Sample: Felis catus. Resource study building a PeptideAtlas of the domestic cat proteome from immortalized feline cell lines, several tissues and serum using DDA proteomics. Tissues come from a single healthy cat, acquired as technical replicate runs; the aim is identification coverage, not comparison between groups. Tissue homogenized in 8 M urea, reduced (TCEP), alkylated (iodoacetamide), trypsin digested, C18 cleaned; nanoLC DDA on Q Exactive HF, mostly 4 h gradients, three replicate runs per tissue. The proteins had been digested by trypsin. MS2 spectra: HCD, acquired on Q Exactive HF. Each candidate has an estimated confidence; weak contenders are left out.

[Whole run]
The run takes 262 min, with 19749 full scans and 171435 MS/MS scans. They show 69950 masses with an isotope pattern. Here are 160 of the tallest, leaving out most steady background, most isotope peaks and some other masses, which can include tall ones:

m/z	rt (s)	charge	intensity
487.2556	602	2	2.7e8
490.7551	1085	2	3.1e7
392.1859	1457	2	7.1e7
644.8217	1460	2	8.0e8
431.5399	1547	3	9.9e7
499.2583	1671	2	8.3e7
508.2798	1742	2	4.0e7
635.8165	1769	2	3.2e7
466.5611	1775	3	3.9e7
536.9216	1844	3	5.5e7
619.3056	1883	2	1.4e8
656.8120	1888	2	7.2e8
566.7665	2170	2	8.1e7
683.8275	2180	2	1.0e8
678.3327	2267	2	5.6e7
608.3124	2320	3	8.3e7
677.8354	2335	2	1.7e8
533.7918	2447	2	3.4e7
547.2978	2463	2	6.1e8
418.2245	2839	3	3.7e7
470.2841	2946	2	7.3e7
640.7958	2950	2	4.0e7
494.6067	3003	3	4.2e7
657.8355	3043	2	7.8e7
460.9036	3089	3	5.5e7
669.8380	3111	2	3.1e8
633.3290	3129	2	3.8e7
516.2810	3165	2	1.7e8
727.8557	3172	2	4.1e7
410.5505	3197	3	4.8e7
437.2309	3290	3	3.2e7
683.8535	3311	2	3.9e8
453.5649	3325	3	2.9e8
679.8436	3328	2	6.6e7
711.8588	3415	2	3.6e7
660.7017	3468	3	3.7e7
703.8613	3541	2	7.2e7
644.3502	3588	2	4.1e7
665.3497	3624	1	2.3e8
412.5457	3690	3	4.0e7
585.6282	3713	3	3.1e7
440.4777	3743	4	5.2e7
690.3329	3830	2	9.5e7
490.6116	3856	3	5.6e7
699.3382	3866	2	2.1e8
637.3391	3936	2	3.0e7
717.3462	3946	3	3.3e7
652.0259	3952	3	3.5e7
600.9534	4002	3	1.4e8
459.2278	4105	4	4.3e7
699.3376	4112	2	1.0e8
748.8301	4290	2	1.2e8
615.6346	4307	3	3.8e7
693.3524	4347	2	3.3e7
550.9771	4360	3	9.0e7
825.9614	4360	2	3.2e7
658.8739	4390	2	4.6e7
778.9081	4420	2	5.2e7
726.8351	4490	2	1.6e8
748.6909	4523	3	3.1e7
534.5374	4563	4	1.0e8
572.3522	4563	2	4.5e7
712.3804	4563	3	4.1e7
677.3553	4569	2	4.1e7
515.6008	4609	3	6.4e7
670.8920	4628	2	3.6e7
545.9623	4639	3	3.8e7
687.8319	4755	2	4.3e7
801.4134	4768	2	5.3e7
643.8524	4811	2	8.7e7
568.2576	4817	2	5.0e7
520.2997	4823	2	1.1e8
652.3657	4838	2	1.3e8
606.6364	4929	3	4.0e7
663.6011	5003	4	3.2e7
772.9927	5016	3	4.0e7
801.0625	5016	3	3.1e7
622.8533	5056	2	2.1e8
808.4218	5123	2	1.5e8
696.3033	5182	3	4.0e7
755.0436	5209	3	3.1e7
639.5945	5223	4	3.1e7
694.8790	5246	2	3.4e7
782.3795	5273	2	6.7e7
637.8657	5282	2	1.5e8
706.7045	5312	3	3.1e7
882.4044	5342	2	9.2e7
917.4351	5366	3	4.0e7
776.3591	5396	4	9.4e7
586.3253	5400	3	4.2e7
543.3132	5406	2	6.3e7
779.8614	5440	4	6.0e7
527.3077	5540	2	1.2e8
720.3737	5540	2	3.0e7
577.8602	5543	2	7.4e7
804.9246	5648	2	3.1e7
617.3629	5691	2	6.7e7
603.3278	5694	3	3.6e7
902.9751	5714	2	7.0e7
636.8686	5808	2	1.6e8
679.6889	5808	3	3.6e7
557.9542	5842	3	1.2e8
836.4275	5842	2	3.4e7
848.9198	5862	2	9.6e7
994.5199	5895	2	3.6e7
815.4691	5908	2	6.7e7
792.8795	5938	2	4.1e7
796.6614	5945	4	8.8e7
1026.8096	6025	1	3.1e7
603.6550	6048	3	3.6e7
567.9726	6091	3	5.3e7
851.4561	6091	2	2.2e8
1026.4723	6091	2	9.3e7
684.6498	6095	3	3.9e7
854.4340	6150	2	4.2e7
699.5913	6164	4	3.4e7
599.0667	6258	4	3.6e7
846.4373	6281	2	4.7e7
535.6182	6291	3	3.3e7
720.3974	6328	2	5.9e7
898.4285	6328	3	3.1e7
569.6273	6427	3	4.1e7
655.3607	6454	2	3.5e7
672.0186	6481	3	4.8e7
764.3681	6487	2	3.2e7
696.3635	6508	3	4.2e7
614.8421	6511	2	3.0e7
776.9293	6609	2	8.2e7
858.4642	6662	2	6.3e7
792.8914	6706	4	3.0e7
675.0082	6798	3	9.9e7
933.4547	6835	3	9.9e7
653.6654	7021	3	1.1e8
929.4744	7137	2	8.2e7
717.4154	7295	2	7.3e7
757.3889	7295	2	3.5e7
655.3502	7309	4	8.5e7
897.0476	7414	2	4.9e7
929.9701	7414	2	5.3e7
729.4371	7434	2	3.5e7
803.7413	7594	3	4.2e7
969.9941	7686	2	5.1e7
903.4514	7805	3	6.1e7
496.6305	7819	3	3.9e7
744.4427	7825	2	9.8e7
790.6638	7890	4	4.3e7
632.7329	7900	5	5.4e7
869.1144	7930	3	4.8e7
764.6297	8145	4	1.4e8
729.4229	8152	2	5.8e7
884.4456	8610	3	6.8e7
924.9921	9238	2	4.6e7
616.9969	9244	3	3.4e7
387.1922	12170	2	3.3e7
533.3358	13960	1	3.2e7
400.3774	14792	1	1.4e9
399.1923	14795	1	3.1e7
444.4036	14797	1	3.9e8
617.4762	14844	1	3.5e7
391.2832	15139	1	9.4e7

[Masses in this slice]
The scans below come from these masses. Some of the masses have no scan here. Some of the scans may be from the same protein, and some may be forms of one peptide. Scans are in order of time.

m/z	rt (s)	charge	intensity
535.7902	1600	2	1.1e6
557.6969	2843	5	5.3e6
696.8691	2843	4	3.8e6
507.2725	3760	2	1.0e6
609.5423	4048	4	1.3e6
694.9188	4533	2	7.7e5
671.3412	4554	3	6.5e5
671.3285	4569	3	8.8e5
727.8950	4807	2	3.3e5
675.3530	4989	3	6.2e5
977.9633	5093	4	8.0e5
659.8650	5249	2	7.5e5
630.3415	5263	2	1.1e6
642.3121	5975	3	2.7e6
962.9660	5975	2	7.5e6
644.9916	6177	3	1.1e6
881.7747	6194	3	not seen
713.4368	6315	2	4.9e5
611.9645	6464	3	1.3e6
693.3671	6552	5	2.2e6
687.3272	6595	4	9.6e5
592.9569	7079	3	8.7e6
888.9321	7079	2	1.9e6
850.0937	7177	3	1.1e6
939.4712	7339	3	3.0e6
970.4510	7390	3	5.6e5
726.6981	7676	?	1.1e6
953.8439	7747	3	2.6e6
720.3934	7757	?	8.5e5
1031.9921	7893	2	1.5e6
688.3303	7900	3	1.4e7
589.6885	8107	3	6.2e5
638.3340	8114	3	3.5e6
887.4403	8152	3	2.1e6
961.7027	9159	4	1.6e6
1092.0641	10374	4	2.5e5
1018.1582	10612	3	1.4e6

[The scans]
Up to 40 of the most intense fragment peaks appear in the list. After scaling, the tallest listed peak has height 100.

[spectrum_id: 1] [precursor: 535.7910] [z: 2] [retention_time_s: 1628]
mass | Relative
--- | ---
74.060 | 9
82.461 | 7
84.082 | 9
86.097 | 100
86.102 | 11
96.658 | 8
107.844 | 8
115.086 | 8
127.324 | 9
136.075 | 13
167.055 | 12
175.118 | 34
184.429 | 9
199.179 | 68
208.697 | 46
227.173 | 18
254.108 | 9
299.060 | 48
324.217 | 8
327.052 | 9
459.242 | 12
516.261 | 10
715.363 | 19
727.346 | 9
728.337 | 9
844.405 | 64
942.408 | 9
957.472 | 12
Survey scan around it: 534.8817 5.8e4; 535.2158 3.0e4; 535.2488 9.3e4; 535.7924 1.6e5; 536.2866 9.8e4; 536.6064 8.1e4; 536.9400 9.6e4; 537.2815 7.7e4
Interpretation: LLEAQGHFR
Estimated confidence: 99%
From: Spectrin alpha, non-erythrocytic 1 (SPTAN1, A0ABI8AFI9)
Peak labels: y1 +R (175.118); y3 +HF (459.242); y4 +G (516.261); y6 +AQ (715.363); y7 +E (844.405); y8 +L (957.472); b2 +LL (227.173); a2 (199.179); immonium L/I (86.097)

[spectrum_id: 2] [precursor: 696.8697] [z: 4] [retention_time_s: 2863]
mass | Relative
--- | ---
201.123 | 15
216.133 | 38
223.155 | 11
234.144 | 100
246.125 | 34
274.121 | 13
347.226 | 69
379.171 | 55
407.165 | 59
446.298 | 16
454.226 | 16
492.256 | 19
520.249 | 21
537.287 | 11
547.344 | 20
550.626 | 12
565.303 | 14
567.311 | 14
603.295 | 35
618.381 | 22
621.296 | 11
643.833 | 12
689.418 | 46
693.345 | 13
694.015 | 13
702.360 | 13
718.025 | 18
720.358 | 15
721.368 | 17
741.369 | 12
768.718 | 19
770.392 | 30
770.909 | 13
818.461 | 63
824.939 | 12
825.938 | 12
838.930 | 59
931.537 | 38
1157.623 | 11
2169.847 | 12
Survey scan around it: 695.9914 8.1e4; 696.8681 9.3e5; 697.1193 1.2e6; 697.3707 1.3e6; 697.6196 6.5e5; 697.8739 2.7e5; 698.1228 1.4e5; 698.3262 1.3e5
Interpretation: QGTHITVVSHSRPVGHC[+57.0215]LEAATVLSK
Estimated confidence: 90%
From: Pyruvate dehydrogenase E1 component subunit beta (PDHB, A0ABI7YSZ8)
Peak labels: y2 +SK (234.144); y3 +L (347.226); y4 +V (446.298); y5 +T (547.344); y6 +A (618.381); y7 +A (689.418); y8 +E (818.461); y9 +L (931.537); b5 (537.287); b16 3+ (565.303); y2-H2O (216.133); b4-NH3 (407.165); b5-NH3 (520.249); b6-NH3 (621.296); b7-NH3 (720.358); b12-NH3 2+ (643.833); b15-NH3 2+ (770.392); b16-NH3 2+ (838.930); TV internal (201.123); C[+57.0215]L-CO internal (246.125); C[+57.0215]L internal (274.121)

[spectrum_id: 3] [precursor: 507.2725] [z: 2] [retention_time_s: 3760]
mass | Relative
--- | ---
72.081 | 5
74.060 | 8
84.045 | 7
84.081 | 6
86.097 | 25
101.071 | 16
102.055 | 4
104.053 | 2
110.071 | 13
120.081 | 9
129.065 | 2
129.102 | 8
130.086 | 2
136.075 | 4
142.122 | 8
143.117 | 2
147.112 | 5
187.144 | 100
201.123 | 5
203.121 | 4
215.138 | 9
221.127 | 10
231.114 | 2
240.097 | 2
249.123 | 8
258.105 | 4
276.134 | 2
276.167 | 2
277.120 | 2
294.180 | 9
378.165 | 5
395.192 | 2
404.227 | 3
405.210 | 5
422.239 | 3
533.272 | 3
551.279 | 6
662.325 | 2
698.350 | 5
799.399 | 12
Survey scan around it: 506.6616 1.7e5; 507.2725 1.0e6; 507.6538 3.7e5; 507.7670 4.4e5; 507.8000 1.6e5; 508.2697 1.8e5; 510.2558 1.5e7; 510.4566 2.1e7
Interpretation: TITFEQFK
Estimated confidence: 99%
From: Tubulin polymerization promoting protein (TPPP, A0ABI7VPM0)
Peak labels: y1 +K (147.112); y2 +F (294.180); y3 +Q (422.239); y4 +E (551.279); y5 +F (698.350); y6 +T (799.399); b2 +TI (215.138); y1-H2O (129.102); y1-NH3 (130.086); y3-H2O (404.227); y3-NH3 (405.210); y4-H2O (533.272); a1 (74.060); a2 (187.144); TF-CO internal (221.127); TF-H2O internal (231.114); EQ-H2O internal (240.097); TF internal (249.123); EQ internal (258.105); QF internal (276.134); FE internal (277.120); TFE internal (378.165); immonium E-H2O (84.045); immonium K-NH3 (84.081); immonium L/I (86.097); immonium Q (101.071); immonium E (102.055); immonium F (120.081)

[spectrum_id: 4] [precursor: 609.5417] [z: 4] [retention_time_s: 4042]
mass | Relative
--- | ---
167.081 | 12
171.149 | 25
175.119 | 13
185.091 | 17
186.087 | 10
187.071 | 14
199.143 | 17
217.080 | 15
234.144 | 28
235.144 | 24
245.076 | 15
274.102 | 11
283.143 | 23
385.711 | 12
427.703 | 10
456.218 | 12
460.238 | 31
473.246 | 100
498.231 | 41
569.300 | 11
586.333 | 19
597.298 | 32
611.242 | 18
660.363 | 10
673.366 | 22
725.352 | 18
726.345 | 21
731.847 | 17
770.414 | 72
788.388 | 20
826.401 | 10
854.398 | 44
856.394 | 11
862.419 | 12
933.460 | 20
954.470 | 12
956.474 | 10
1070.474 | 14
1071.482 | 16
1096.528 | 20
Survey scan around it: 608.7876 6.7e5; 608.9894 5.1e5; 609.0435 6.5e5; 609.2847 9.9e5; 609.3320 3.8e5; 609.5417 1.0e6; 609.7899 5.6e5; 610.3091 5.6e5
Interpretation: SADESGQALLTAGHYASDEVREK isolated at M+1
Estimated confidence: 85%
From: Spectrin alpha, non-erythrocytic 1 (SPTAN1, A0ABI8AFI9)
Peak labels: y5 (660.363); y7 +SD (862.419); y8 +A (933.460); y9 +Y (1096.528); y13 2+ (731.847); y14 2+ +L (788.388); b3 +SAD (274.102); b21-NH3 2+ (1071.482)

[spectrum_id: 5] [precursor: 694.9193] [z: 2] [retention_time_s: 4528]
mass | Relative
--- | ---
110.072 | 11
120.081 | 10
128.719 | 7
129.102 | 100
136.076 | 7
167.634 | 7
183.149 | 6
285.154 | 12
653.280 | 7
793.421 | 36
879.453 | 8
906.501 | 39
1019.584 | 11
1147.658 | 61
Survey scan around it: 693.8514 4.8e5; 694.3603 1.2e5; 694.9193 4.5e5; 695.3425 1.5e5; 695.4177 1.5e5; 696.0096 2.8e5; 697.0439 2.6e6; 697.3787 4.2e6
Interpretation: KLQLLMRMISR
Estimated confidence: 90%
Could also be: LKGAILTTMLATR (5%)
Different peptides fit this precursor.
From: DEP domain-containing protein (DEPDC1, A0ABI7ZF64)
Peak labels (top candidate): y6 (793.421); y7 +L (906.501); y8 +L (1019.584); y9 +Q (1147.658)

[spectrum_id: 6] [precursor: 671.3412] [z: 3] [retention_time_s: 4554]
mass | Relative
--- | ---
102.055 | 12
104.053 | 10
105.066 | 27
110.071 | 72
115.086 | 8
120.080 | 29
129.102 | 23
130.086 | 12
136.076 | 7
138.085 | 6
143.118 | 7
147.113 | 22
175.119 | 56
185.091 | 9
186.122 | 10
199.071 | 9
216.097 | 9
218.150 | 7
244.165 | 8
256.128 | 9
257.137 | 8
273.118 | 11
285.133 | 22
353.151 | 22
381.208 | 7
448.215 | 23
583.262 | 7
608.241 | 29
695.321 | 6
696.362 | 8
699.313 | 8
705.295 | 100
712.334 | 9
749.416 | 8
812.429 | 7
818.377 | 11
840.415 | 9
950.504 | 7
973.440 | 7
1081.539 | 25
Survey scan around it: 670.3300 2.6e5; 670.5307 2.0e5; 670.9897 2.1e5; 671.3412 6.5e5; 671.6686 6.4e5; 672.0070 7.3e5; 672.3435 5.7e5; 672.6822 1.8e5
Interpretation: SQGLILHGSGMLLPC[+57.0215]GTDR
Estimated confidence: 99%
From: Amyloid beta precursor like protein 1 (APLP1, A0ABI8A173)
Peak labels: y1 +R (175.119); y4 +GTD (448.215); y5 +C[+57.0215] (608.241); y6 +P (705.295); y6 2+ (353.151); y7 +L (818.377); b2 +SQ (216.097); b3 +G (273.118); b10 (950.504); b11 +M (1081.539); b2-NH3 (199.071); immonium M (104.053); immonium H (110.071)

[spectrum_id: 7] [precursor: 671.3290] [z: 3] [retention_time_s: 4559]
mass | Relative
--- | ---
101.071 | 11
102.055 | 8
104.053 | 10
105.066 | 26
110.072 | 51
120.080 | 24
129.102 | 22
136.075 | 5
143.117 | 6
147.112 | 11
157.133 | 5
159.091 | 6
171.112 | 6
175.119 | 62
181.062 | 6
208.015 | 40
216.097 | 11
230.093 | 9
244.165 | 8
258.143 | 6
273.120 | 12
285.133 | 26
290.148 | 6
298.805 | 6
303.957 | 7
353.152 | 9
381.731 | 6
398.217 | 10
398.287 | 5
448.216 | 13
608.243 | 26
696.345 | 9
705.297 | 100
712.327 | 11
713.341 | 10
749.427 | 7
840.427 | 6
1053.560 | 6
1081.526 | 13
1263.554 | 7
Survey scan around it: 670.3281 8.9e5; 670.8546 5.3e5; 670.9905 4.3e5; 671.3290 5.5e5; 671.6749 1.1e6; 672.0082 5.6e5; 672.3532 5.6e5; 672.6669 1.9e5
Same precursor as scan 6 and at about the same time. Recurring here: scan 6's b2, b3, b11, y1, y4, y5, y6 and y6 2+.
Interpretation: SQGLILHGSGMLLPC[+57.0215]GTDR
Estimated confidence: 90%
From: Amyloid beta precursor like protein 1 (APLP1, A0ABI8A173)
Peak labels: y1 +R (175.119); y2 +D (290.148); y4 +GT (448.216); y5 +C[+57.0215] (608.243); y6 +P (705.297); y6 2+ (353.152); b2 +SQ (216.097); b3 +G (273.120); b7 (749.427); b11 (1081.526); GL-CO internal (143.117); GL internal (171.112); immonium Q (101.071); immonium M (104.053); immonium H (110.072)

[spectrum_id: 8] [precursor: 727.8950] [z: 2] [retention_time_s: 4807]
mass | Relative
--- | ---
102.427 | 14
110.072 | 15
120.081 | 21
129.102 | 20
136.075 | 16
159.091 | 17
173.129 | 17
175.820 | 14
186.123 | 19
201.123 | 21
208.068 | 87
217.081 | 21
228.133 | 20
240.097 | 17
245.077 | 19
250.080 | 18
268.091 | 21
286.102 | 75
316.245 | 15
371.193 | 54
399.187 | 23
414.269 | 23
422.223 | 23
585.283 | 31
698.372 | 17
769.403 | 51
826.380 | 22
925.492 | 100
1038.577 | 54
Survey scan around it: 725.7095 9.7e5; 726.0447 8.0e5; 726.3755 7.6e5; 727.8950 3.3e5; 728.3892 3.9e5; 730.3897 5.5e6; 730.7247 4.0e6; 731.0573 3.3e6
Interpretation: ESSIIGVALYSSTK
Estimated confidence: 99%
From: Enoyl reductase (ER) domain-containing protein (CRYZ, A0ABI7XTE9)
Peak labels: y4 (422.223); y5 +Y (585.283); y6 +L (698.372); y7 +A (769.403); y9 +GV (925.492); y10 +I (1038.577); b2 +ES (217.081); y1-H2O (129.102); b3-H2O (286.102); b4-H2O (399.187); SI-CO internal (173.129); SI internal (201.123); GVA internal (228.133); immonium Y (136.075)

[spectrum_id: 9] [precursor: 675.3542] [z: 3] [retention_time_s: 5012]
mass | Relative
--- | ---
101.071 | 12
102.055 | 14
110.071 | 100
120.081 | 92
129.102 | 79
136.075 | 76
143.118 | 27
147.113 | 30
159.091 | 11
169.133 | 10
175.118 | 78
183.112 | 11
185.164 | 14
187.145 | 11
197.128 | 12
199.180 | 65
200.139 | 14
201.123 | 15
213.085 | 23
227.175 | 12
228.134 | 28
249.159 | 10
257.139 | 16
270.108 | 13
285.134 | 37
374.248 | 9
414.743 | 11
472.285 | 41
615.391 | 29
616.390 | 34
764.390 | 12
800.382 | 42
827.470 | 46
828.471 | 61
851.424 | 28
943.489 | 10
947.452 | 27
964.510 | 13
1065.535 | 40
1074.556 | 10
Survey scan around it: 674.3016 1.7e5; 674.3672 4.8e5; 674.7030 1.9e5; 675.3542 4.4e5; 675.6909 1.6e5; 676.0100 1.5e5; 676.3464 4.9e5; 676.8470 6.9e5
Interpretation: TLRGQEDFILSYEPVTR
Estimated confidence: 90%
From: Discs large MAGUK scaffold protein 2 (DLG2, A0ABI7Z6U2)
Peak labels: y1 +R (175.118); y4 +PVT (472.285); y6 +YE (764.390); y7 +S (851.424); y8 +L (964.510); b7 (800.382); b8 +F (947.452); y4-NH3 2+ (228.134); b2-H2O (197.128); a2 (187.145); immonium Q (101.071); immonium E (102.055); immonium F (120.081); immonium Y (136.075)

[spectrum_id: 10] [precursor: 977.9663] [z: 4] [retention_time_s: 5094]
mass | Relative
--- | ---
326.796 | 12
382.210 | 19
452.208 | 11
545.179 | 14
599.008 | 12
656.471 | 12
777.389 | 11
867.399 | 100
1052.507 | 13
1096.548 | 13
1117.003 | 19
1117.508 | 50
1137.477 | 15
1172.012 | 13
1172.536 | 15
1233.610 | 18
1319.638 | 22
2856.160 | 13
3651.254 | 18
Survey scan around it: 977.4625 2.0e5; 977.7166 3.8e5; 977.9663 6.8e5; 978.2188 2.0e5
Interpretation: SPSPTVHASSTPAVNIQPDVSGGWDWHTKPGSFGMGSK isolated at M+2
Estimated confidence: 45%
Could also be: SPSPTVHASSTPAVN[+0.9840]IQPDVSGGWDWHTKPGSFGMGSK isolated at M+1 (10%)
The 1 Da shift has two readings: isotope or deamidation.
From: DnaJ heat shock protein family (Hsp40) member C6 (DNAJC6, A0ABI7YNP8), if the peptide is right
Peak labels (top candidate): y9 (867.399); y11 +TK (1096.548); y12 +H (1233.610); y21 2+ (1117.003); b8 (777.389); b11 +SST (1052.507); b14 +PAV (1319.638); y22-H2O 2+ (1172.012); y22-NH3 2+ (1172.536); b5-H2O (452.208); PAVN internal (382.210); y21 2+ M+1 (1117.508)

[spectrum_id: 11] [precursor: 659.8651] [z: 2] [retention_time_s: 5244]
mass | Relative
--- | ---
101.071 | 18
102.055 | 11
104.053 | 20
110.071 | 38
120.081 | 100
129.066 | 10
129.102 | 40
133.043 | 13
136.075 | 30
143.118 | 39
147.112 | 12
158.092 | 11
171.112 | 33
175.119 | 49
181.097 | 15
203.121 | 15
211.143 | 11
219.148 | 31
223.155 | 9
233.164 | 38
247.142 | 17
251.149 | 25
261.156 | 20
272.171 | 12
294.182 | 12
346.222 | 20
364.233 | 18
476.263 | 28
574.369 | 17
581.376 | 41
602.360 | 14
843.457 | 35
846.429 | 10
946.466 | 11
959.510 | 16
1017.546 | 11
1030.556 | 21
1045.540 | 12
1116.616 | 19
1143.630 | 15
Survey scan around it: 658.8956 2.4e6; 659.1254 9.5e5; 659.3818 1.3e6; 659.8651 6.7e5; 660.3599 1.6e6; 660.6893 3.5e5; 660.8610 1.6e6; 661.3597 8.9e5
Interpretation: TLPELYELVNK
Estimated confidence: 90%
From: Alpha-L-fucosidase (FUCA2, A0ABI7WXS8)
Peak labels: y1 +K (147.112); y2 +N (261.156); y5 +ELV (602.360); b7 (846.429); b8 +L (959.510); y1-H2O (129.102); b3-H2O (294.182); immonium E (102.055); immonium Y (136.075)

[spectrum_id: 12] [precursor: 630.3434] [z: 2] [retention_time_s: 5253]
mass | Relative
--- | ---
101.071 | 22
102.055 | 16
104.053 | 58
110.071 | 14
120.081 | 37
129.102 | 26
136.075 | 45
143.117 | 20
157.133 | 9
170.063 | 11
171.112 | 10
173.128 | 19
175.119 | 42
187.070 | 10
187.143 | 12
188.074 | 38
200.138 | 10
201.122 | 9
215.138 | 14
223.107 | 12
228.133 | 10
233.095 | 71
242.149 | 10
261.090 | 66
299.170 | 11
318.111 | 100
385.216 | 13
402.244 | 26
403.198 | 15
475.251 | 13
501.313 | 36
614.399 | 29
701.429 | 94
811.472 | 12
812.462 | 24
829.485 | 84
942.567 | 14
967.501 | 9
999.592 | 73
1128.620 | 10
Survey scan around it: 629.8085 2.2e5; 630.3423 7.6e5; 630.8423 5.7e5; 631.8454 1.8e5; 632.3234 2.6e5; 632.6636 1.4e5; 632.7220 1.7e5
Interpretation: MEGLQSLVNLR
Estimated confidence: 99%
From: Protein phosphatase 1 regulatory subunit 7 (PPP1R7, A0ABI7XGP7)
Peak labels: y1 +R (175.119); y3 +NL (402.244); y4 +V (501.313); y5 +L (614.399); y6 +S (701.429); y7 +Q (829.485); y8 +L (942.567); y9 +G (999.592); b2 +ME (261.090); b3 +G (318.111); y3-NH3 (385.216); y7-H2O (811.472); y7-NH3 (812.462); a2 (233.095); GL-CO internal (143.117); GL internal (171.112); SL-CO internal (173.128); EG internal (187.070); NL-CO internal (200.138); SL internal (201.122); NL internal (228.133); LQ internal (242.149); GLQ internal (299.170); immonium Q (101.071); immonium E (102.055); immonium M (104.053)

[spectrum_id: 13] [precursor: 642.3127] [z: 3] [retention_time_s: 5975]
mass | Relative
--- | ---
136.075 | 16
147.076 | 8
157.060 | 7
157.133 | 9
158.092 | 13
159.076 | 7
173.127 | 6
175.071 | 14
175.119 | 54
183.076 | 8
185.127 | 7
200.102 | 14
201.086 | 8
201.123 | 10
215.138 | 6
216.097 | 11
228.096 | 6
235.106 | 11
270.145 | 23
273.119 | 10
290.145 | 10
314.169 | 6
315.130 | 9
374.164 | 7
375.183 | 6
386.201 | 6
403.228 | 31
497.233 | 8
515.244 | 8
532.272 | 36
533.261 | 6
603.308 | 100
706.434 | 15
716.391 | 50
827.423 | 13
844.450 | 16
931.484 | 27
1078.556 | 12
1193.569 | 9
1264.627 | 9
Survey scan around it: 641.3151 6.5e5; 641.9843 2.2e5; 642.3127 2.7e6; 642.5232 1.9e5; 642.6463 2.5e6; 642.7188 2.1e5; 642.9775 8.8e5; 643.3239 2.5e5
Interpretation: SSLSSAQADFSQLAELDR
Estimated confidence: 99%
From: Spectrin alpha, non-erythrocytic 1 (SPTAN1, A0ABI8AFI9)
Peak labels: y1 +R (175.119); y2 +D (290.145); y3 +L (403.228); y4 +E (532.272); y5 +A (603.308); y6 +L (716.391); y7 +Q (844.450); y8 +S (931.484); y9 +F (1078.556); y10 +D (1193.569); b2 +SS (175.071); b4 +LS (375.183); b6 +SA (533.261); y1-NH3 (158.092); y2-NH3 (273.119); y3-NH3 (386.201); y7-NH3 (827.423); b2-H2O (157.060); b3-H2O (270.145); b6-H2O (515.244); a2 (147.076); LA-CO internal (157.133); SA internal (159.076); SL-CO internal (173.127); AE-H2O internal (183.076); LA internal (185.127); AQ internal (200.102); AE internal (201.086); SL internal (201.123); SQ internal (216.097); FS internal (235.106); LAE internal (314.169); QAD internal (315.130); SSAQ internal (374.164)

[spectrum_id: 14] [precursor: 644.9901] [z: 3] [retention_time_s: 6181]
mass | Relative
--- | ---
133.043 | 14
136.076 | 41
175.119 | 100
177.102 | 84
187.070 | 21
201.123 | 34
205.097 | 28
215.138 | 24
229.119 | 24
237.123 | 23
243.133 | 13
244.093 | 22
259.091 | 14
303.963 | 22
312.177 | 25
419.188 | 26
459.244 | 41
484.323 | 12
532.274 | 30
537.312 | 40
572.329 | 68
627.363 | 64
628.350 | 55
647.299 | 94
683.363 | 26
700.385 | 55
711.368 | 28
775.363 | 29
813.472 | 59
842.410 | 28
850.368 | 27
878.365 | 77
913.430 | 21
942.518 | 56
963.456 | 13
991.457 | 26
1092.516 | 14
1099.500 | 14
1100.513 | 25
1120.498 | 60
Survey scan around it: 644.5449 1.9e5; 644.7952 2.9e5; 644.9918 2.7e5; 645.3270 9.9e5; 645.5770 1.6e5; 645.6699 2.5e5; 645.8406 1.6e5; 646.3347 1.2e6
Interpretation: RMMLDQCLELQLFHR
Estimated confidence: 99%
From: Spectrin alpha, non-erythrocytic 1 (SPTAN1, A0ABI8AFI9)
Peak labels: y1 +R (175.119); y2 +H (312.177); y3 +F (459.244); y4 +L (572.329); y5 +Q (700.385); y6 +L (813.472); y7 +E (942.518); b3 +RMM (419.188); b4 +L (532.274); b5 +D (647.299); b6 +Q (775.363); b7 +C (878.365); b8 +L (991.457); b9 +E (1120.498); y5-NH3 (683.363); a7 (850.368); a8 (963.456); LD-CO internal (201.123); LE-CO internal (215.138); LD internal (229.119); LE internal (243.133); DQ internal (244.093)

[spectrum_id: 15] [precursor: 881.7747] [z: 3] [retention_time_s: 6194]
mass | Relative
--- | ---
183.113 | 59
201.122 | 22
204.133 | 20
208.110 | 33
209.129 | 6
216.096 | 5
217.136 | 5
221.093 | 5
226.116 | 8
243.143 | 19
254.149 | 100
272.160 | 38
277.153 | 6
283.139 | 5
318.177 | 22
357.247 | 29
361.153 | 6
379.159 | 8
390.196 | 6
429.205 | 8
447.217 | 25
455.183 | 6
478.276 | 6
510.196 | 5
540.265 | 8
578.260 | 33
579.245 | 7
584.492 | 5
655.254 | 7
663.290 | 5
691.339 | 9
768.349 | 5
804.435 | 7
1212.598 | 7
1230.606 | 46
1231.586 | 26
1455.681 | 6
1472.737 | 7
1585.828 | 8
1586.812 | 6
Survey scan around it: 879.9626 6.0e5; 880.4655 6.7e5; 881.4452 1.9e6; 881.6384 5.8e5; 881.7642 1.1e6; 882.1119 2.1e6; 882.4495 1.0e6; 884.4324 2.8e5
Interpretation: unknown

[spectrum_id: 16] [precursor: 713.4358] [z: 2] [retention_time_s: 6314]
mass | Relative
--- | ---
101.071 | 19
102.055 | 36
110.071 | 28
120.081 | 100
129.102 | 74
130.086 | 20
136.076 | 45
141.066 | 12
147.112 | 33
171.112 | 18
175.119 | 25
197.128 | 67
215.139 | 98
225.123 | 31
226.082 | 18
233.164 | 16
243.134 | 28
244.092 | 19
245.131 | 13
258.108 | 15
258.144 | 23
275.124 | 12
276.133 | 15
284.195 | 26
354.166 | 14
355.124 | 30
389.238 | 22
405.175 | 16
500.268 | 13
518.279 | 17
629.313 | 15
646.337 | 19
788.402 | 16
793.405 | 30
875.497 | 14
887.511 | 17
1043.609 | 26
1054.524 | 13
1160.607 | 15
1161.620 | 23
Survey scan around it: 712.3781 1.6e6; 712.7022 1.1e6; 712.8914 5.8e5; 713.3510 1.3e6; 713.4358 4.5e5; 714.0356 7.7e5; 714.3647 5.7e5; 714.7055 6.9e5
Interpretation: LGLVGVNLTLEGIK
Estimated confidence: 90%
From: ATP-citrate synthase (ACLY, A0ABI8A244)
Peak labels: y1 +K (147.112); y8 (887.511); y10 +GV (1043.609); b2 +LG (171.112); b3 +L (284.195); y1-H2O (129.102); y1-NH3 (130.086); immonium E (102.055)

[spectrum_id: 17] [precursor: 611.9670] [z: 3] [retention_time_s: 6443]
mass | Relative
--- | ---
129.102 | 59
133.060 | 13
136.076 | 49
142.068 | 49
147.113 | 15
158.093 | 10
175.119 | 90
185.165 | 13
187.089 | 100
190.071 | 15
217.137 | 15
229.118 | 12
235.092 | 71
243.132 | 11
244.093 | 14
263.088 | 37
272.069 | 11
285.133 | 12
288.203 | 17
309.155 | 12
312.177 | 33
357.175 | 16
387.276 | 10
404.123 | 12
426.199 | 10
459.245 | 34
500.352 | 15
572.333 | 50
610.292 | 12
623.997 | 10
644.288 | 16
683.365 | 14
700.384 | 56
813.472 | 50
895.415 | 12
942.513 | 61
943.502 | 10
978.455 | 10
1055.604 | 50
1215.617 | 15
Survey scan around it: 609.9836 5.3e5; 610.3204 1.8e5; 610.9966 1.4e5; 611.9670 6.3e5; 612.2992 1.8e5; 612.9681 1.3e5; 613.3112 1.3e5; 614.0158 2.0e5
Against scan 14, the neutral mass is about 99.07 Da lighter. The peaks in common include scan 14's y1, y2, y3, y4, y5, y6 and y7.
Interpretation: MMLDQC[+57.0215]LELQLFHR
Estimated confidence: 99%
From: Spectrin alpha, non-erythrocytic 1 (SPTAN1, A0ABI8AFI9)
Peak labels: y1 +R (175.119); y2 +H (312.177); y3 +F (459.245); y4 +L (572.333); y5 +Q (700.384); y6 +L (813.472); y7 +E (942.513); y8 +L (1055.604); y9 +C[+57.0215] (1215.617); b2 +MM (263.088); y1-NH3 (158.093); y5-NH3 (683.365); a2 (235.092); LD internal (229.118); LE internal (243.132); DQ internal (244.093); FH internal (285.133); LDQ internal (357.175); DQC[+57.0215] internal (404.123)

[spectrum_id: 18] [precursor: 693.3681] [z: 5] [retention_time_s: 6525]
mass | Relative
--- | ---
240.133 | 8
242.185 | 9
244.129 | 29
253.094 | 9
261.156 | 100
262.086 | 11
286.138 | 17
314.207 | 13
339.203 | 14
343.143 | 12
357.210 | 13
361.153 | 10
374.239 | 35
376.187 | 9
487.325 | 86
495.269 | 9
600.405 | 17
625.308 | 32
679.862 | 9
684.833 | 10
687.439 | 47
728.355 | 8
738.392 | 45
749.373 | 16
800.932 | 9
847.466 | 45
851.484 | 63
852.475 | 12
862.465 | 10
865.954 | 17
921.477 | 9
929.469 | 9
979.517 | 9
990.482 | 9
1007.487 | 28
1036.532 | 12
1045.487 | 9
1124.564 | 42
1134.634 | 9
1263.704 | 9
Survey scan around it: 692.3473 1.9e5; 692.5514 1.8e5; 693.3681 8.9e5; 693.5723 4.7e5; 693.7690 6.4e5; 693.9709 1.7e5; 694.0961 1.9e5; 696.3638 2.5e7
Interpretation: LKDHMLIPVSHSELEKVDGLLTC[+57.0215]C[+57.0215]SILINK
Estimated confidence: 99%
From: Dimethylargininase (DDAH1, A0ABI7YPM5)
Peak labels: y2 +NK (261.156); y3 +I (374.239); y4 +L (487.325); y5 +I (600.405); y6 +S (687.439); y7 +C[+57.0215] (847.466); y8 +C[+57.0215] (1007.487); b2 +LK (242.185); b3 +D (357.210); b5 +HM (625.308); b6 +L (738.392); b7 +I (851.484); b10 +PVS (1134.634); b12 2+ +HS (679.862); b14 2+ +EL (800.932); b18 2+ (1036.532); y2-NH3 (244.129); y8-NH3 (990.482); y17-H2O 2+ (979.517); b3-H2O (339.203); DH internal (253.094); TC[+57.0215] internal (262.086); DGL internal (286.138); SIL internal (314.207); C[+57.0215]SI-H2O internal (343.143); C[+57.0215]SI internal (361.153); HMLI internal (495.269)

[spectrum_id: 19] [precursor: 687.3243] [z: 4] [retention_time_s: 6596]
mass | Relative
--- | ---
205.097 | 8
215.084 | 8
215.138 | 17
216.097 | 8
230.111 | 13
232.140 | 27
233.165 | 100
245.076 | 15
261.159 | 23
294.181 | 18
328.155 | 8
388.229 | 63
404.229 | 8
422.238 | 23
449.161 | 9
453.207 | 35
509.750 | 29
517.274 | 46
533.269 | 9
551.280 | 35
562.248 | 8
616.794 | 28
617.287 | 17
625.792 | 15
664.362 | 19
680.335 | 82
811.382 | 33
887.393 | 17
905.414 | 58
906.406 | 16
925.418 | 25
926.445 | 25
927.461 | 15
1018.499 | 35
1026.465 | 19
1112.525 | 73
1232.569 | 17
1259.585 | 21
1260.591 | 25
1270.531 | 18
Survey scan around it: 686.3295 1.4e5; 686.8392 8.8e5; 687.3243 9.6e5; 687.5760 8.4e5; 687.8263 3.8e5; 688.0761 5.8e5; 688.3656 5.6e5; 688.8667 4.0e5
Interpretation: HAHLTDTEIMTLIDETNMYEGVGR
Estimated confidence: 90%
From: Prefoldin subunit 1 (PFDN1, A0ABI7ZXC6)
Peak labels: y2 +GR (232.140); y4 +GV (388.229); y5 +E (517.274); y6 +Y (680.335); y7 +M (811.382); y8 +N (925.418); y9 +T (1026.465); y11 +DE (1270.531); b8 (905.414); b8 2+ (453.207); b9 +I (1018.499); b9 2+ (509.750); b11 2+ +MT (625.792); y22-H2O 2+ (1260.591); b3-H2O (328.155); b8-H2O (887.393); b11-H2O (1232.569); b11-H2O 2+ (616.794); LT internal (215.138); TN internal (216.097); DE internal (245.076)

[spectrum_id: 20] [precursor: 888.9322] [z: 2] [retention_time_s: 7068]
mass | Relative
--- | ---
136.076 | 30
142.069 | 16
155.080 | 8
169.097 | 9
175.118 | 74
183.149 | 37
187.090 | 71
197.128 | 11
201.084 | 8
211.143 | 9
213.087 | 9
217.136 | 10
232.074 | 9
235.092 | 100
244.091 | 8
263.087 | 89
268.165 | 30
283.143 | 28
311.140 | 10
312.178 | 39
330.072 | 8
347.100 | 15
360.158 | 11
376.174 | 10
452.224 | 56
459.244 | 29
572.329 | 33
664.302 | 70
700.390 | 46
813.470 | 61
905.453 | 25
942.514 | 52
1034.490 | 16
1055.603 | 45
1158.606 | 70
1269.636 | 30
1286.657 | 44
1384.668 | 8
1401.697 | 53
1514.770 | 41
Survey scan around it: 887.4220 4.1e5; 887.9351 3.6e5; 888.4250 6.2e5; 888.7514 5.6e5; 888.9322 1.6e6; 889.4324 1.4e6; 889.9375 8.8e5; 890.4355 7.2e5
Against scan 17, the neutral mass is about 57.03 Da lighter. Shared peaks include scan 17's y1, y2, y3, y4, y5, y6, y7 and y8. Shifted by that mass: scan 17's y9 to 1158.606.
Interpretation: MMLDQCLELQLFHR
Estimated confidence: 99%
From: Spectrin alpha, non-erythrocytic 1 (SPTAN1, A0ABI8AFI9)
Peak labels: y1 +R (175.118); y2 +H (312.178); y3 +F (459.244); y4 +L (572.329); y5 +Q (700.390); y6 +L (813.470); y7 +E (942.514); y8 +L (1055.603); y9 +C (1158.606); y10 +Q (1286.657); y11 +D (1401.697); y12 +L (1514.770); b2 +MM (263.087); b3 +L (376.174); y10-NH3 (1269.636); y11-NH3 (1384.668); a2 (235.092); QC internal (232.074); DQ internal (244.091); DQC internal (347.100); MLD internal (360.158)

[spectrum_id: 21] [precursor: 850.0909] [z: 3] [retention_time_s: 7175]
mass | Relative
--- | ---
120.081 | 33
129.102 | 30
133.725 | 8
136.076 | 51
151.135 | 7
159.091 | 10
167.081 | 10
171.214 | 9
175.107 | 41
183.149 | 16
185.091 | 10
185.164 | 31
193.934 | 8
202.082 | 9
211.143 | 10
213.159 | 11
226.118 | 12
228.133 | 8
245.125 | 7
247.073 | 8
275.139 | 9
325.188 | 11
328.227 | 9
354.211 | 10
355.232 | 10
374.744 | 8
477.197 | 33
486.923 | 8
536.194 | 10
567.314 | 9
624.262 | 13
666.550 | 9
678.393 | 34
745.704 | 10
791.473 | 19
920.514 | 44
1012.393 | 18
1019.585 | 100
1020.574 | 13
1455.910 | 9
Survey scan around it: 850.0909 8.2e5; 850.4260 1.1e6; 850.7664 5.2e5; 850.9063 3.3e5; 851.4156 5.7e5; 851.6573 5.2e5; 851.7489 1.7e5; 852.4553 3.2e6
Interpretation: KGPAPLNLEVPSYEFTGDDMVIVG
Estimated confidence: 90%
From: Cytochrome b-c1 complex subunit Rieske, mitochondrial (UQCRFS1, A0ABI7W692)
Peak labels: y2 +VG (175.107); b4 (354.211); b7 +PLN (678.393); b8 +L (791.473); b9 +E (920.514); b10 +V (1019.585); PS-H2O internal (167.081); PL-CO internal (183.149); PS internal (185.091); VI-CO internal (185.164); PL internal (211.143); VI internal (213.159); GPA internal (226.118); LN internal (228.133); DM internal (247.073); PLN internal (325.188); PSYE internal (477.197); PLNLE internal (567.314); PSYEF internal (624.262); immonium F (120.081); immonium Y (136.076)

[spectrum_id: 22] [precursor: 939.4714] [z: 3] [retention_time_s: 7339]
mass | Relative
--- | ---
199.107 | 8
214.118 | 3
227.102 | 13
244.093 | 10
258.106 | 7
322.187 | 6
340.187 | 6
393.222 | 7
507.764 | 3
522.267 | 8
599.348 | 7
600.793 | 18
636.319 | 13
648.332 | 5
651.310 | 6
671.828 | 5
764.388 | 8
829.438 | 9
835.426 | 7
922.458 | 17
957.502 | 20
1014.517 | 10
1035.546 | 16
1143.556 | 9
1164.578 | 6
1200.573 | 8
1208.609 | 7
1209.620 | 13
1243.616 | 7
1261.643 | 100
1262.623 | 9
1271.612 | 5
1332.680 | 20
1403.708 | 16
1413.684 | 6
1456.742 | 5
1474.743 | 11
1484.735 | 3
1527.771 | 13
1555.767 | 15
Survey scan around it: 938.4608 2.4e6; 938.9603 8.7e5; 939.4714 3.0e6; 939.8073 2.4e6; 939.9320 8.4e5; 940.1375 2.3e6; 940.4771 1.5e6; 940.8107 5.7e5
Interpretation: RLSLETEGAGEGAAAAAPELSALEEAFR
Estimated confidence: 99%
From: Tubulin polymerization promoting protein (TPPP, A0ABI7VPM0)
Peak labels: y2 +FR (322.187); y3 +A (393.222); y4 +E (522.267); y5 +E (651.310); y6 +L (764.388); y7 +A (835.426); y8 +S (922.458); y9 +L (1035.546); y10 +E (1164.578); y11 +P (1261.643); y12 +A (1332.680); y13 +A (1403.708); y14 +A (1474.743); b5 (599.348); b7 +TE (829.438); b9 +GA (957.502); b10 +G (1014.517); b10 2+ (507.764); b11 +E (1143.556); b12 +G (1200.573); b12 2+ (600.793); b13 +A (1271.612); b13 2+ (636.319); b14 2+ +A (671.828); b15 +A (1413.684); b16 +A (1484.735); b17 +A (1555.767); y11-H2O (1243.616); y14-H2O (1456.742); y15-H2O (1527.771); PE-CO internal (199.107); AAA internal (214.118); PE internal (227.102); GEG internal (244.093); EGA internal (258.106); PEL internal (340.187)

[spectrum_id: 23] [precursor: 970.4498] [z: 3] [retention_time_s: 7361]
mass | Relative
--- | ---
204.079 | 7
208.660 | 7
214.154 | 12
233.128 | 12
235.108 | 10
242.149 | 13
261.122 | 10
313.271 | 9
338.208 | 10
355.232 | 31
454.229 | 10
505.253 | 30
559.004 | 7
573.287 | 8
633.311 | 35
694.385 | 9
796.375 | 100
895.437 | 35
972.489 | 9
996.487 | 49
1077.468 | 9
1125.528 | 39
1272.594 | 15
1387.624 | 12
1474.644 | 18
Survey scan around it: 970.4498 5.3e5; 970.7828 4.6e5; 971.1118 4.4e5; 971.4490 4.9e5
Interpretation: QLIIEDPYYGNESDFETVYQQCVR
Estimated confidence: 99%
From: Low molecular weight phosphotyrosine protein phosphatase (A0ABI7VQE3)
Peak labels: y4 (505.253); y5 +Q (633.311); y6 +Y (796.375); y7 +V (895.437); y8 +T (996.487); y9 +E (1125.528); y10 +F (1272.594); y11 +D (1387.624); y12 +S (1474.644); b2 +QL (242.149); b3 +I (355.232); b8 (972.489); b3-NH3 (338.208); a2 (214.154); PY-CO internal (233.128); PY internal (261.122)

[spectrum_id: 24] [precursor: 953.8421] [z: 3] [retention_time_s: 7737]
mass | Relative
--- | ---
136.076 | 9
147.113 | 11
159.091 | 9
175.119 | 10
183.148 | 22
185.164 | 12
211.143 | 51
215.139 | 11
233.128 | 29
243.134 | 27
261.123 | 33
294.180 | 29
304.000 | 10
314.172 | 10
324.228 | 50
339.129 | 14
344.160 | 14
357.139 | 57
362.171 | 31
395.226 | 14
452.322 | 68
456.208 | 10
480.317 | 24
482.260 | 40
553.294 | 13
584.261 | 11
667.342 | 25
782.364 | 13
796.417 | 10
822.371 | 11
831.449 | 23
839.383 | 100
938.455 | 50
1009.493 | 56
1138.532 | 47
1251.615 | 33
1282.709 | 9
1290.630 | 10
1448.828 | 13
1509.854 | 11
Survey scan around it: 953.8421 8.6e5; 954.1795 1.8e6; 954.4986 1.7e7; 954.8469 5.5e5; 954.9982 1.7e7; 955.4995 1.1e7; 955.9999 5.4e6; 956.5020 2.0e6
Interpretation: IKPLLPYTPGSDVAGVIEAVGDNASTFK
Estimated confidence: 99%
From: Enoyl reductase (ER) domain-containing protein (CRYZ, A0ABI7XTE9)
Peak labels: y1 +K (147.113); y2 +F (294.180); y3 +T (395.226); y4 +S (482.260); y5 +A (553.294); y6 +N (667.342); y7 +D (782.364); y8 +G (839.383); y9 +V (938.455); y10 +A (1009.493); y11 +E (1138.532); y12 +I (1251.615); b4 (452.322); b12 (1282.709); PL-CO internal (183.148); PL internal (211.143); IE-CO internal (215.139); PY-CO internal (233.128); IE internal (243.134); PY internal (261.123); IEA internal (314.172); PLL internal (324.228); PYT-H2O internal (344.160); PGSD internal (357.139); PYT internal (362.171); PGSDV internal (456.208); immonium Y (136.076)

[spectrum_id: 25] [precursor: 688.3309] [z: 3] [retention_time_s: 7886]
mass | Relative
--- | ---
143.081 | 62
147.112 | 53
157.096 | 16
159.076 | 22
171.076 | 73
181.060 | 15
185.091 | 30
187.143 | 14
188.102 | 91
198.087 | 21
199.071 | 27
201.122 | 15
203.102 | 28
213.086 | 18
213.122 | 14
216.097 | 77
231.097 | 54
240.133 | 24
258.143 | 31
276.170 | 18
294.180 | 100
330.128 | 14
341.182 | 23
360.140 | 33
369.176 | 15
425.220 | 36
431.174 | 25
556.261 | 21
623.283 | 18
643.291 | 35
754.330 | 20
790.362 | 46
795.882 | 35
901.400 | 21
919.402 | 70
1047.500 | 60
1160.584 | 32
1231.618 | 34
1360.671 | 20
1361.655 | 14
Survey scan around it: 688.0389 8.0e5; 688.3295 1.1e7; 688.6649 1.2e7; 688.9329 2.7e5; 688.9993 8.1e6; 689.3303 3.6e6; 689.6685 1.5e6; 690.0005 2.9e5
Interpretation: NTTGVTEEALKEFSMMFK
Estimated confidence: 99%
From: Spectrin alpha, non-erythrocytic 1 (SPTAN1, A0ABI8AFI9)
Peak labels: y1 +K (147.112); y2 +F (294.180); y3 +M (425.220); y4 +M (556.261); y5 +S (643.291); y6 +F (790.362); y7 +E (919.402); y8 +K (1047.500); y9 +L (1160.584); y10 +A (1231.618); y11 +E (1360.671); y13 2+ +TE (795.882); b2 +NT (216.097); y2-H2O (276.170); y7-H2O (901.400); b2-H2O (198.087); b2-NH3 (199.071); a2 (188.102); GV internal (157.096); TG internal (159.076); TT-H2O internal (185.091); VT internal (201.122); TT internal (203.102); TE-H2O internal (213.086); TE internal (231.097); KE-H2O internal (240.133); KE internal (258.143); EEA internal (330.128); TEE internal (360.140); TEEA internal (431.174)

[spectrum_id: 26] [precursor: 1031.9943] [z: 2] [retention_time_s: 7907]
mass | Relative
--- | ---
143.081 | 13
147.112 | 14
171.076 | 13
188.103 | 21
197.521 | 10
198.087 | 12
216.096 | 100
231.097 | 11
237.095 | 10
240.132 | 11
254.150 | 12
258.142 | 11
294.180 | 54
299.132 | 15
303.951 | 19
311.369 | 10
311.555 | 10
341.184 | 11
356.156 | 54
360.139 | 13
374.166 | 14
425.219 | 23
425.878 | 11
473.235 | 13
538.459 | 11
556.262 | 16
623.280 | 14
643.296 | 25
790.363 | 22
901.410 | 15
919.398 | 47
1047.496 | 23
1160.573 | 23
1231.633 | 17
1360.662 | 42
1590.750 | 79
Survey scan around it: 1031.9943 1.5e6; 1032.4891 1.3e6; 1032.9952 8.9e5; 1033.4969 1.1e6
The same neutral mass as scan 25, at another charge and at about the same time. Shared peaks include scan 25's y4, y5, y6, y7, y8, y9, y10 and y11.
Interpretation: NTTGVTEEALKEFSMMFK
Estimated confidence: 99%
From: Spectrin alpha, non-erythrocytic 1 (SPTAN1, A0ABI8AFI9)
Peak labels: y1 +K (147.112); y2 +F (294.180); y3 +M (425.219); y4 +M (556.262); y5 +S (643.296); y6 +F (790.363); y7 +E (919.398); y8 +K (1047.496); y9 +L (1160.573); y10 +A (1231.633); y11 +E (1360.662); y13 +TE (1590.750); b2 +NT (216.096); b4 +TG (374.166); b5 +V (473.235); b2-H2O (198.087); b3-H2O (299.132); b4-H2O (356.156); a2 (188.103); TE internal (231.097); KE-H2O internal (240.132); KE internal (258.142); TEE internal (360.139)

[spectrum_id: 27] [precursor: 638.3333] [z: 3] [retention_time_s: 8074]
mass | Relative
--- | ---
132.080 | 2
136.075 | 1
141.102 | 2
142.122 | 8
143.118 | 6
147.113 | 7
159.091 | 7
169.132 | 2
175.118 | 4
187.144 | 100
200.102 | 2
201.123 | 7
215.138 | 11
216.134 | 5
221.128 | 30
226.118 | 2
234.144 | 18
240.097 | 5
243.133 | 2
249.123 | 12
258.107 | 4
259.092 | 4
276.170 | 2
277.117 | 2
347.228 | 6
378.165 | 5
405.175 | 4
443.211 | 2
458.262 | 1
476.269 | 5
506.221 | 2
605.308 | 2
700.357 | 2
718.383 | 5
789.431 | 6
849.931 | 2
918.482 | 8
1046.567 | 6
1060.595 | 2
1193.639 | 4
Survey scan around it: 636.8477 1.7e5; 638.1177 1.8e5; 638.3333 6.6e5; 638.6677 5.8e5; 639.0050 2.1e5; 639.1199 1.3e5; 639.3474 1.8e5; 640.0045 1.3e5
Relative to scan 3, this peptide measures about 899.45 Da heavier. The peaks in common include that scan's b2 and y1. Shifted by that mass: scan 3's y2 to 1193.639 (y10 here).
Interpretation: TITFEQFKEALEELSK
Estimated confidence: 99%
From: Tubulin polymerization promoting protein (TPPP, A0ABI7VPM0)
Peak labels: y1 +K (147.113); y2 +S (234.144); y3 +L (347.228); y4 +E (476.269); y5 +E (605.308); y7 +AL (789.431); y8 +E (918.482); y9 +K (1046.567); y10 +F (1193.639); y14 2+ (849.931); b2 +TI (215.138); y2-H2O (216.134); y4-H2O (458.262); a2 (187.144); LS internal (201.123); TF-CO internal (221.128); EQ-H2O internal (240.097); LE internal (243.133); TF internal (249.123); EQ internal (258.107); EE internal (259.092); FK internal (276.170); FE internal (277.117); TFE internal (378.165); FEQ internal (405.175); EALE internal (443.211); TFEQ internal (506.221)

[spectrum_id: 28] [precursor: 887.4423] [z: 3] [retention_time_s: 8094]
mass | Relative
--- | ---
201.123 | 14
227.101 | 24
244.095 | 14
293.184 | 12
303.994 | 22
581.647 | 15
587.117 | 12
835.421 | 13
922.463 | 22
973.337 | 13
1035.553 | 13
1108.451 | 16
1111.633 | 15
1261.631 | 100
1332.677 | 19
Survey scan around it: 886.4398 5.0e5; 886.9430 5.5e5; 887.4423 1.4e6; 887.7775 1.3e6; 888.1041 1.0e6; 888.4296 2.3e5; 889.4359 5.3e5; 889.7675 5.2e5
Compared with scan 22, the neutral mass is about 156.09 Da lighter. The peaks in common include scan 22's y7, y8, y9, y11 and y12.
Interpretation: LSLETEGAGEGAAAAAPELSALEEAFR
Estimated confidence: 60%
From: Tubulin polymerization promoting protein (TPPP, A0ABI7VPM0), if the peptide is right
Peak labels: y7 (835.421); y8 +S (922.463); y9 +L (1035.553); y11 +PE (1261.631); y12 +A (1332.677); b2 +LS (201.123); PE internal (227.101); GEG internal (244.095)

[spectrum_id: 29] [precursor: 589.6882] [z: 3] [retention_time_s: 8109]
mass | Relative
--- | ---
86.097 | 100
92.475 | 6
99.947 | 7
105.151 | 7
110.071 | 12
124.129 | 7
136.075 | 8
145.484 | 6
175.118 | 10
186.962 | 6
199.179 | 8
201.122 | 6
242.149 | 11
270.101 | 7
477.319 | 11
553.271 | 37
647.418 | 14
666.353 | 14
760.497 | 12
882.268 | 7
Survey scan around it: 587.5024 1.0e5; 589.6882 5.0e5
Interpretation: LLLHIGIIDILQSYR
Estimated confidence: 90%
From: PIPK domain-containing protein (PIP5K1C, A0ABI8AS82)
Peak labels: y1 +R (175.118); y4 +QSY (553.271); y5 +L (666.353); b4 (477.319); b6 +IG (647.418); b7 +I (760.497); a2 (199.179); LQ internal (242.149); immonium L/I (86.097); immonium H (110.071); immonium Y (136.075)

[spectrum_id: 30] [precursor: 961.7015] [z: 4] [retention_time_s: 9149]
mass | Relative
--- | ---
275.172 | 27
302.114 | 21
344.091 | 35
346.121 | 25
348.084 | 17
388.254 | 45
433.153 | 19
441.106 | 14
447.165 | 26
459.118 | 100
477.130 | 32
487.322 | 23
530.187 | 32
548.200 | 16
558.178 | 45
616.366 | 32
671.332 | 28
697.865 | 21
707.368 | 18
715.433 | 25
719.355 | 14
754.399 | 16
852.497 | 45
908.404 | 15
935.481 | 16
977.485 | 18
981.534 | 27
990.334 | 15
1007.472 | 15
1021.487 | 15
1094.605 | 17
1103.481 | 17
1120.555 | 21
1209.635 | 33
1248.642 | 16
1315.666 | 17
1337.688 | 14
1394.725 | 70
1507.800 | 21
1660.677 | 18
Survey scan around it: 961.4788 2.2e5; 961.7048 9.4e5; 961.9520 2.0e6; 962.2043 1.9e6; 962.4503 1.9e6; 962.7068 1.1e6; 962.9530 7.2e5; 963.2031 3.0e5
Interpretation: ECEDVMDWINDKEAIVTSEELGQDLEHVEVLQK
Estimated confidence: 90%
From: Spectrin alpha, non-erythrocytic 1 (SPTAN1, A0ABI8AFI9)
Peak labels: y2 +QK (275.172); y3 +L (388.254); y4 +V (487.322); y5 +E (616.366); y6 +V (715.433); y7 +H (852.497); y8 +E (981.534); y9 +L (1094.605); y10 +D (1209.635); y11 +Q (1337.688); y12 +G (1394.725); y12 2+ (697.865); y13 +L (1507.800); y13 2+ (754.399); y17 2+ (977.485); b4 (477.130); b3-H2O (344.091); b4-H2O (459.118); b5-H2O (558.178); b8-H2O (990.334); b14-H2O (1660.677); DW internal (302.114); SEE internal (346.121); CED internal (348.084); MDW internal (433.153)

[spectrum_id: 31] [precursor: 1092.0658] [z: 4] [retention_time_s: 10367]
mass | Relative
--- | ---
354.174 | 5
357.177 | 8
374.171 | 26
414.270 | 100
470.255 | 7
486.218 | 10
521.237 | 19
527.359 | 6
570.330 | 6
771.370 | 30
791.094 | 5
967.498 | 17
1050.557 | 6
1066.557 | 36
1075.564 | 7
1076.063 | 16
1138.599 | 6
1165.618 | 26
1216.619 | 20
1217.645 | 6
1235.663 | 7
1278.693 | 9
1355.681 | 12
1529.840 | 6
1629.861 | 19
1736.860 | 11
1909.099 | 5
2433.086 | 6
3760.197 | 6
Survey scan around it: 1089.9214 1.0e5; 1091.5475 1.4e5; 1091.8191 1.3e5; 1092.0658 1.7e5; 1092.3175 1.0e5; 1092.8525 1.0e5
Interpretation: SAIRDNNPVVVLENELMYGVPFEFPSEAQSKDFLIPIGK isolated at M+2
Estimated confidence: 50%
Could also be: SAIRDNNPVVVLEN[+0.9840]ELMYGVPFEFPSEAQSKDFLIPIGK isolated at M+1 (5%)
The 1 Da shift has two readings: isotope or deamidation.
From: Pyruvate dehydrogenase E1 component subunit beta (PDHB, A0ABI7YSZ8), if the peptide is right
Peak labels (top candidate): y4 (414.270); y5 +I (527.359); y15 (1629.861); y19 2+ (1075.564); b7 (771.370); b9 +PV (967.498); b10 +V (1066.557); b11 +V (1165.618); b12 +L (1278.693); LEN internal (357.177); ELM internal (374.171); LENE internal (486.218); PFEF internal (521.237); y19 2+ M+1 (1076.063)

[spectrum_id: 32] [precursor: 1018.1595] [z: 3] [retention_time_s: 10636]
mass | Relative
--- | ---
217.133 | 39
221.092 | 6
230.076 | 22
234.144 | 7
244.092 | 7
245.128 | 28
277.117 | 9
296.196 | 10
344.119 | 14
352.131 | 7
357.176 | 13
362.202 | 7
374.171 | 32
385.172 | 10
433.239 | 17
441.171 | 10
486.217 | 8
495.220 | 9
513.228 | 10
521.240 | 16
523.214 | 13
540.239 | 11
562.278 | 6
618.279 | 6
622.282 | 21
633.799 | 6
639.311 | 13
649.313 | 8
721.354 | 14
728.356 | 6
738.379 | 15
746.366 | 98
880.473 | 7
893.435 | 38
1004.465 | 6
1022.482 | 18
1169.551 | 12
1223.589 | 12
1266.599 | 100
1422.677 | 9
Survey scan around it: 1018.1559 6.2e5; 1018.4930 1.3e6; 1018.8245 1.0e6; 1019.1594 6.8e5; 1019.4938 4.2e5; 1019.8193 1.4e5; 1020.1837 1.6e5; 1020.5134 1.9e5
Interpretation: DNNPVVVLENELMYGVPFEFPSEAQSK
Estimated confidence: 99%
From: Pyruvate dehydrogenase E1 component subunit beta (PDHB, A0ABI7YSZ8)
Peak labels: y2 +SK (234.144); y3 +Q (362.202); y4 +A (433.239); y5 +E (562.278); y6 +S (649.313); y7 +P (746.366); y8 +F (893.435); y9 +E (1022.482); y10 +F (1169.551); y11 +P (1266.599); y11 2+ (633.799); y13 +GV (1422.677); b2 +DN (230.076); b3 +N (344.119); b4 +P (441.171); b5 +V (540.239); b6 +V (639.311); b7 +V (738.379); b11 (1223.589); y7-H2O (728.356); y9-H2O (1004.465); b5-NH3 (523.214); b6-NH3 (622.282); b7-NH3 (721.354); PF-CO internal (217.133); YG internal (221.092); EN internal (244.092); PF internal (245.128); FE internal (277.117); PVV internal (296.196); MYG internal (352.131); LEN internal (357.176); ELM internal (374.171); PSEA internal (385.172); LENE internal (486.217); PSEAQ internal (513.228); PFEF internal (521.240)

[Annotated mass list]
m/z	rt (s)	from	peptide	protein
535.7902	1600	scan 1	LLEAQGHFR	SPTAN1
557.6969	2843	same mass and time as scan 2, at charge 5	QGTHITVVSHSRPVGHC[+57.0215]LEAATVLSK	PDHB
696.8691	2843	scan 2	QGTHITVVSHSRPVGHC[+57.0215]LEAATVLSK	PDHB
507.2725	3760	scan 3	TITFEQFK	TPPP
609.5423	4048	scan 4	SADESGQALLTAGHYASDEVREK isolated at M+1	SPTAN1
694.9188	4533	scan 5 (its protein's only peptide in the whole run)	KLQLLMRMISR	DEPDC1 (rests on one peptide)
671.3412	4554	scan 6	SQGLILHGSGMLLPC[+57.0215]GTDR	APLP1
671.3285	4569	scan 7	SQGLILHGSGMLLPC[+57.0215]GTDR	APLP1
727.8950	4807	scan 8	ESSIIGVALYSSTK	CRYZ
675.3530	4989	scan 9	TLRGQEDFILSYEPVTR	DLG2
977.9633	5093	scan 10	SPSPTVHASSTPAVNIQPDVSGGWDWHTKPGSFGMGSK isolated at M+2 (only a guess)	DNAJC6, if the peptide is right
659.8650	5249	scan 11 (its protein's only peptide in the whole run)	TLPELYELVNK	FUCA2 (rests on one peptide)
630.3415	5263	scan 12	MEGLQSLVNLR	PPP1R7
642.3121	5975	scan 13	SSLSSAQADFSQLAELDR	SPTAN1
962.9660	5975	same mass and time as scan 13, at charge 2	SSLSSAQADFSQLAELDR	SPTAN1
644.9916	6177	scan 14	RMMLDQCLELQLFHR	SPTAN1
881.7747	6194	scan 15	unlabelled	-
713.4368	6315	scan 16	LGLVGVNLTLEGIK	ACLY
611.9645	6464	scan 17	MMLDQC[+57.0215]LELQLFHR	SPTAN1
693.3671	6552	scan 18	LKDHMLIPVSHSELEKVDGLLTC[+57.0215]C[+57.0215]SILINK	DDAH1
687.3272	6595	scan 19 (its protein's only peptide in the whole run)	HAHLTDTEIMTLIDETNMYEGVGR	PFDN1 (rests on one peptide)
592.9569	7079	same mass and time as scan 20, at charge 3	MMLDQCLELQLFHR	SPTAN1
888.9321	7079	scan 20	MMLDQCLELQLFHR	SPTAN1
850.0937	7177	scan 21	KGPAPLNLEVPSYEFTGDDMVIVG	UQCRFS1
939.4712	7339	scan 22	RLSLETEGAGEGAAAAAPELSALEEAFR	TPPP
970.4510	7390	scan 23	QLIIEDPYYGNESDFETVYQQCVR	Low molecular weight phosphotyrosine protein phosphatase (A0ABI7VQE3)
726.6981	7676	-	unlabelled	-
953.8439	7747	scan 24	IKPLLPYTPGSDVAGVIEAVGDNASTFK	CRYZ
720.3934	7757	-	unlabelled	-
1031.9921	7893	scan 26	NTTGVTEEALKEFSMMFK	SPTAN1
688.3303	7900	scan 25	NTTGVTEEALKEFSMMFK	SPTAN1
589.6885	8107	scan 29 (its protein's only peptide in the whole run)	LLLHIGIIDILQSYR	PIP5K1C (rests on one peptide)
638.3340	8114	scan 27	TITFEQFKEALEELSK	TPPP
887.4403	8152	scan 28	LSLETEGAGEGAAAAAPELSALEEAFR (uncertain)	TPPP, if the peptide is right
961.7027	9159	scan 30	ECEDVMDWINDKEAIVTSEELGQDLEHVEVLQK	SPTAN1
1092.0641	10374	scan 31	SAIRDNNPVVVLENELMYGVPFEFPSEAQSKDFLIPIGK isolated at M+2 (uncertain)	PDHB, if the peptide is right
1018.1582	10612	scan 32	DNNPVVVLENELMYGVPFEFPSEAQSK	PDHB

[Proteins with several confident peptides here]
- Scans 1, 4, 13, 14, 17, 20, 25, 26 and 30: 7 peptides of Spectrin alpha, non-erythrocytic 1 (SPTAN1, A0ABI8AFI9). These scans cover residues 157-189, 419-441, 1438-1452, 2084-2092, 2143-2160 and 2342-2359 of its 2498 residues.
- Scans 2 and 32: 2 peptides of Pyruvate dehydrogenase E1 component subunit beta (PDHB, A0ABI7YSZ8). These scans cover residues 193-219 and 233-258 of its 359 residues. Scan 31 may belong here too.
- Scans 3, 22 and 27: 3 peptides of Tubulin polymerization promoting protein (TPPP, A0ABI7VPM0). These scans cover residues 55-82 and 136-151 of its 245 residues. Scan 28 may belong here too.
- Scans 8 and 24: 2 peptides of Enoyl reductase (ER) domain-containing protein (CRYZ, A0ABI7XTE9). These scans cover residues 82-109 and 284-297 of its 351 residues.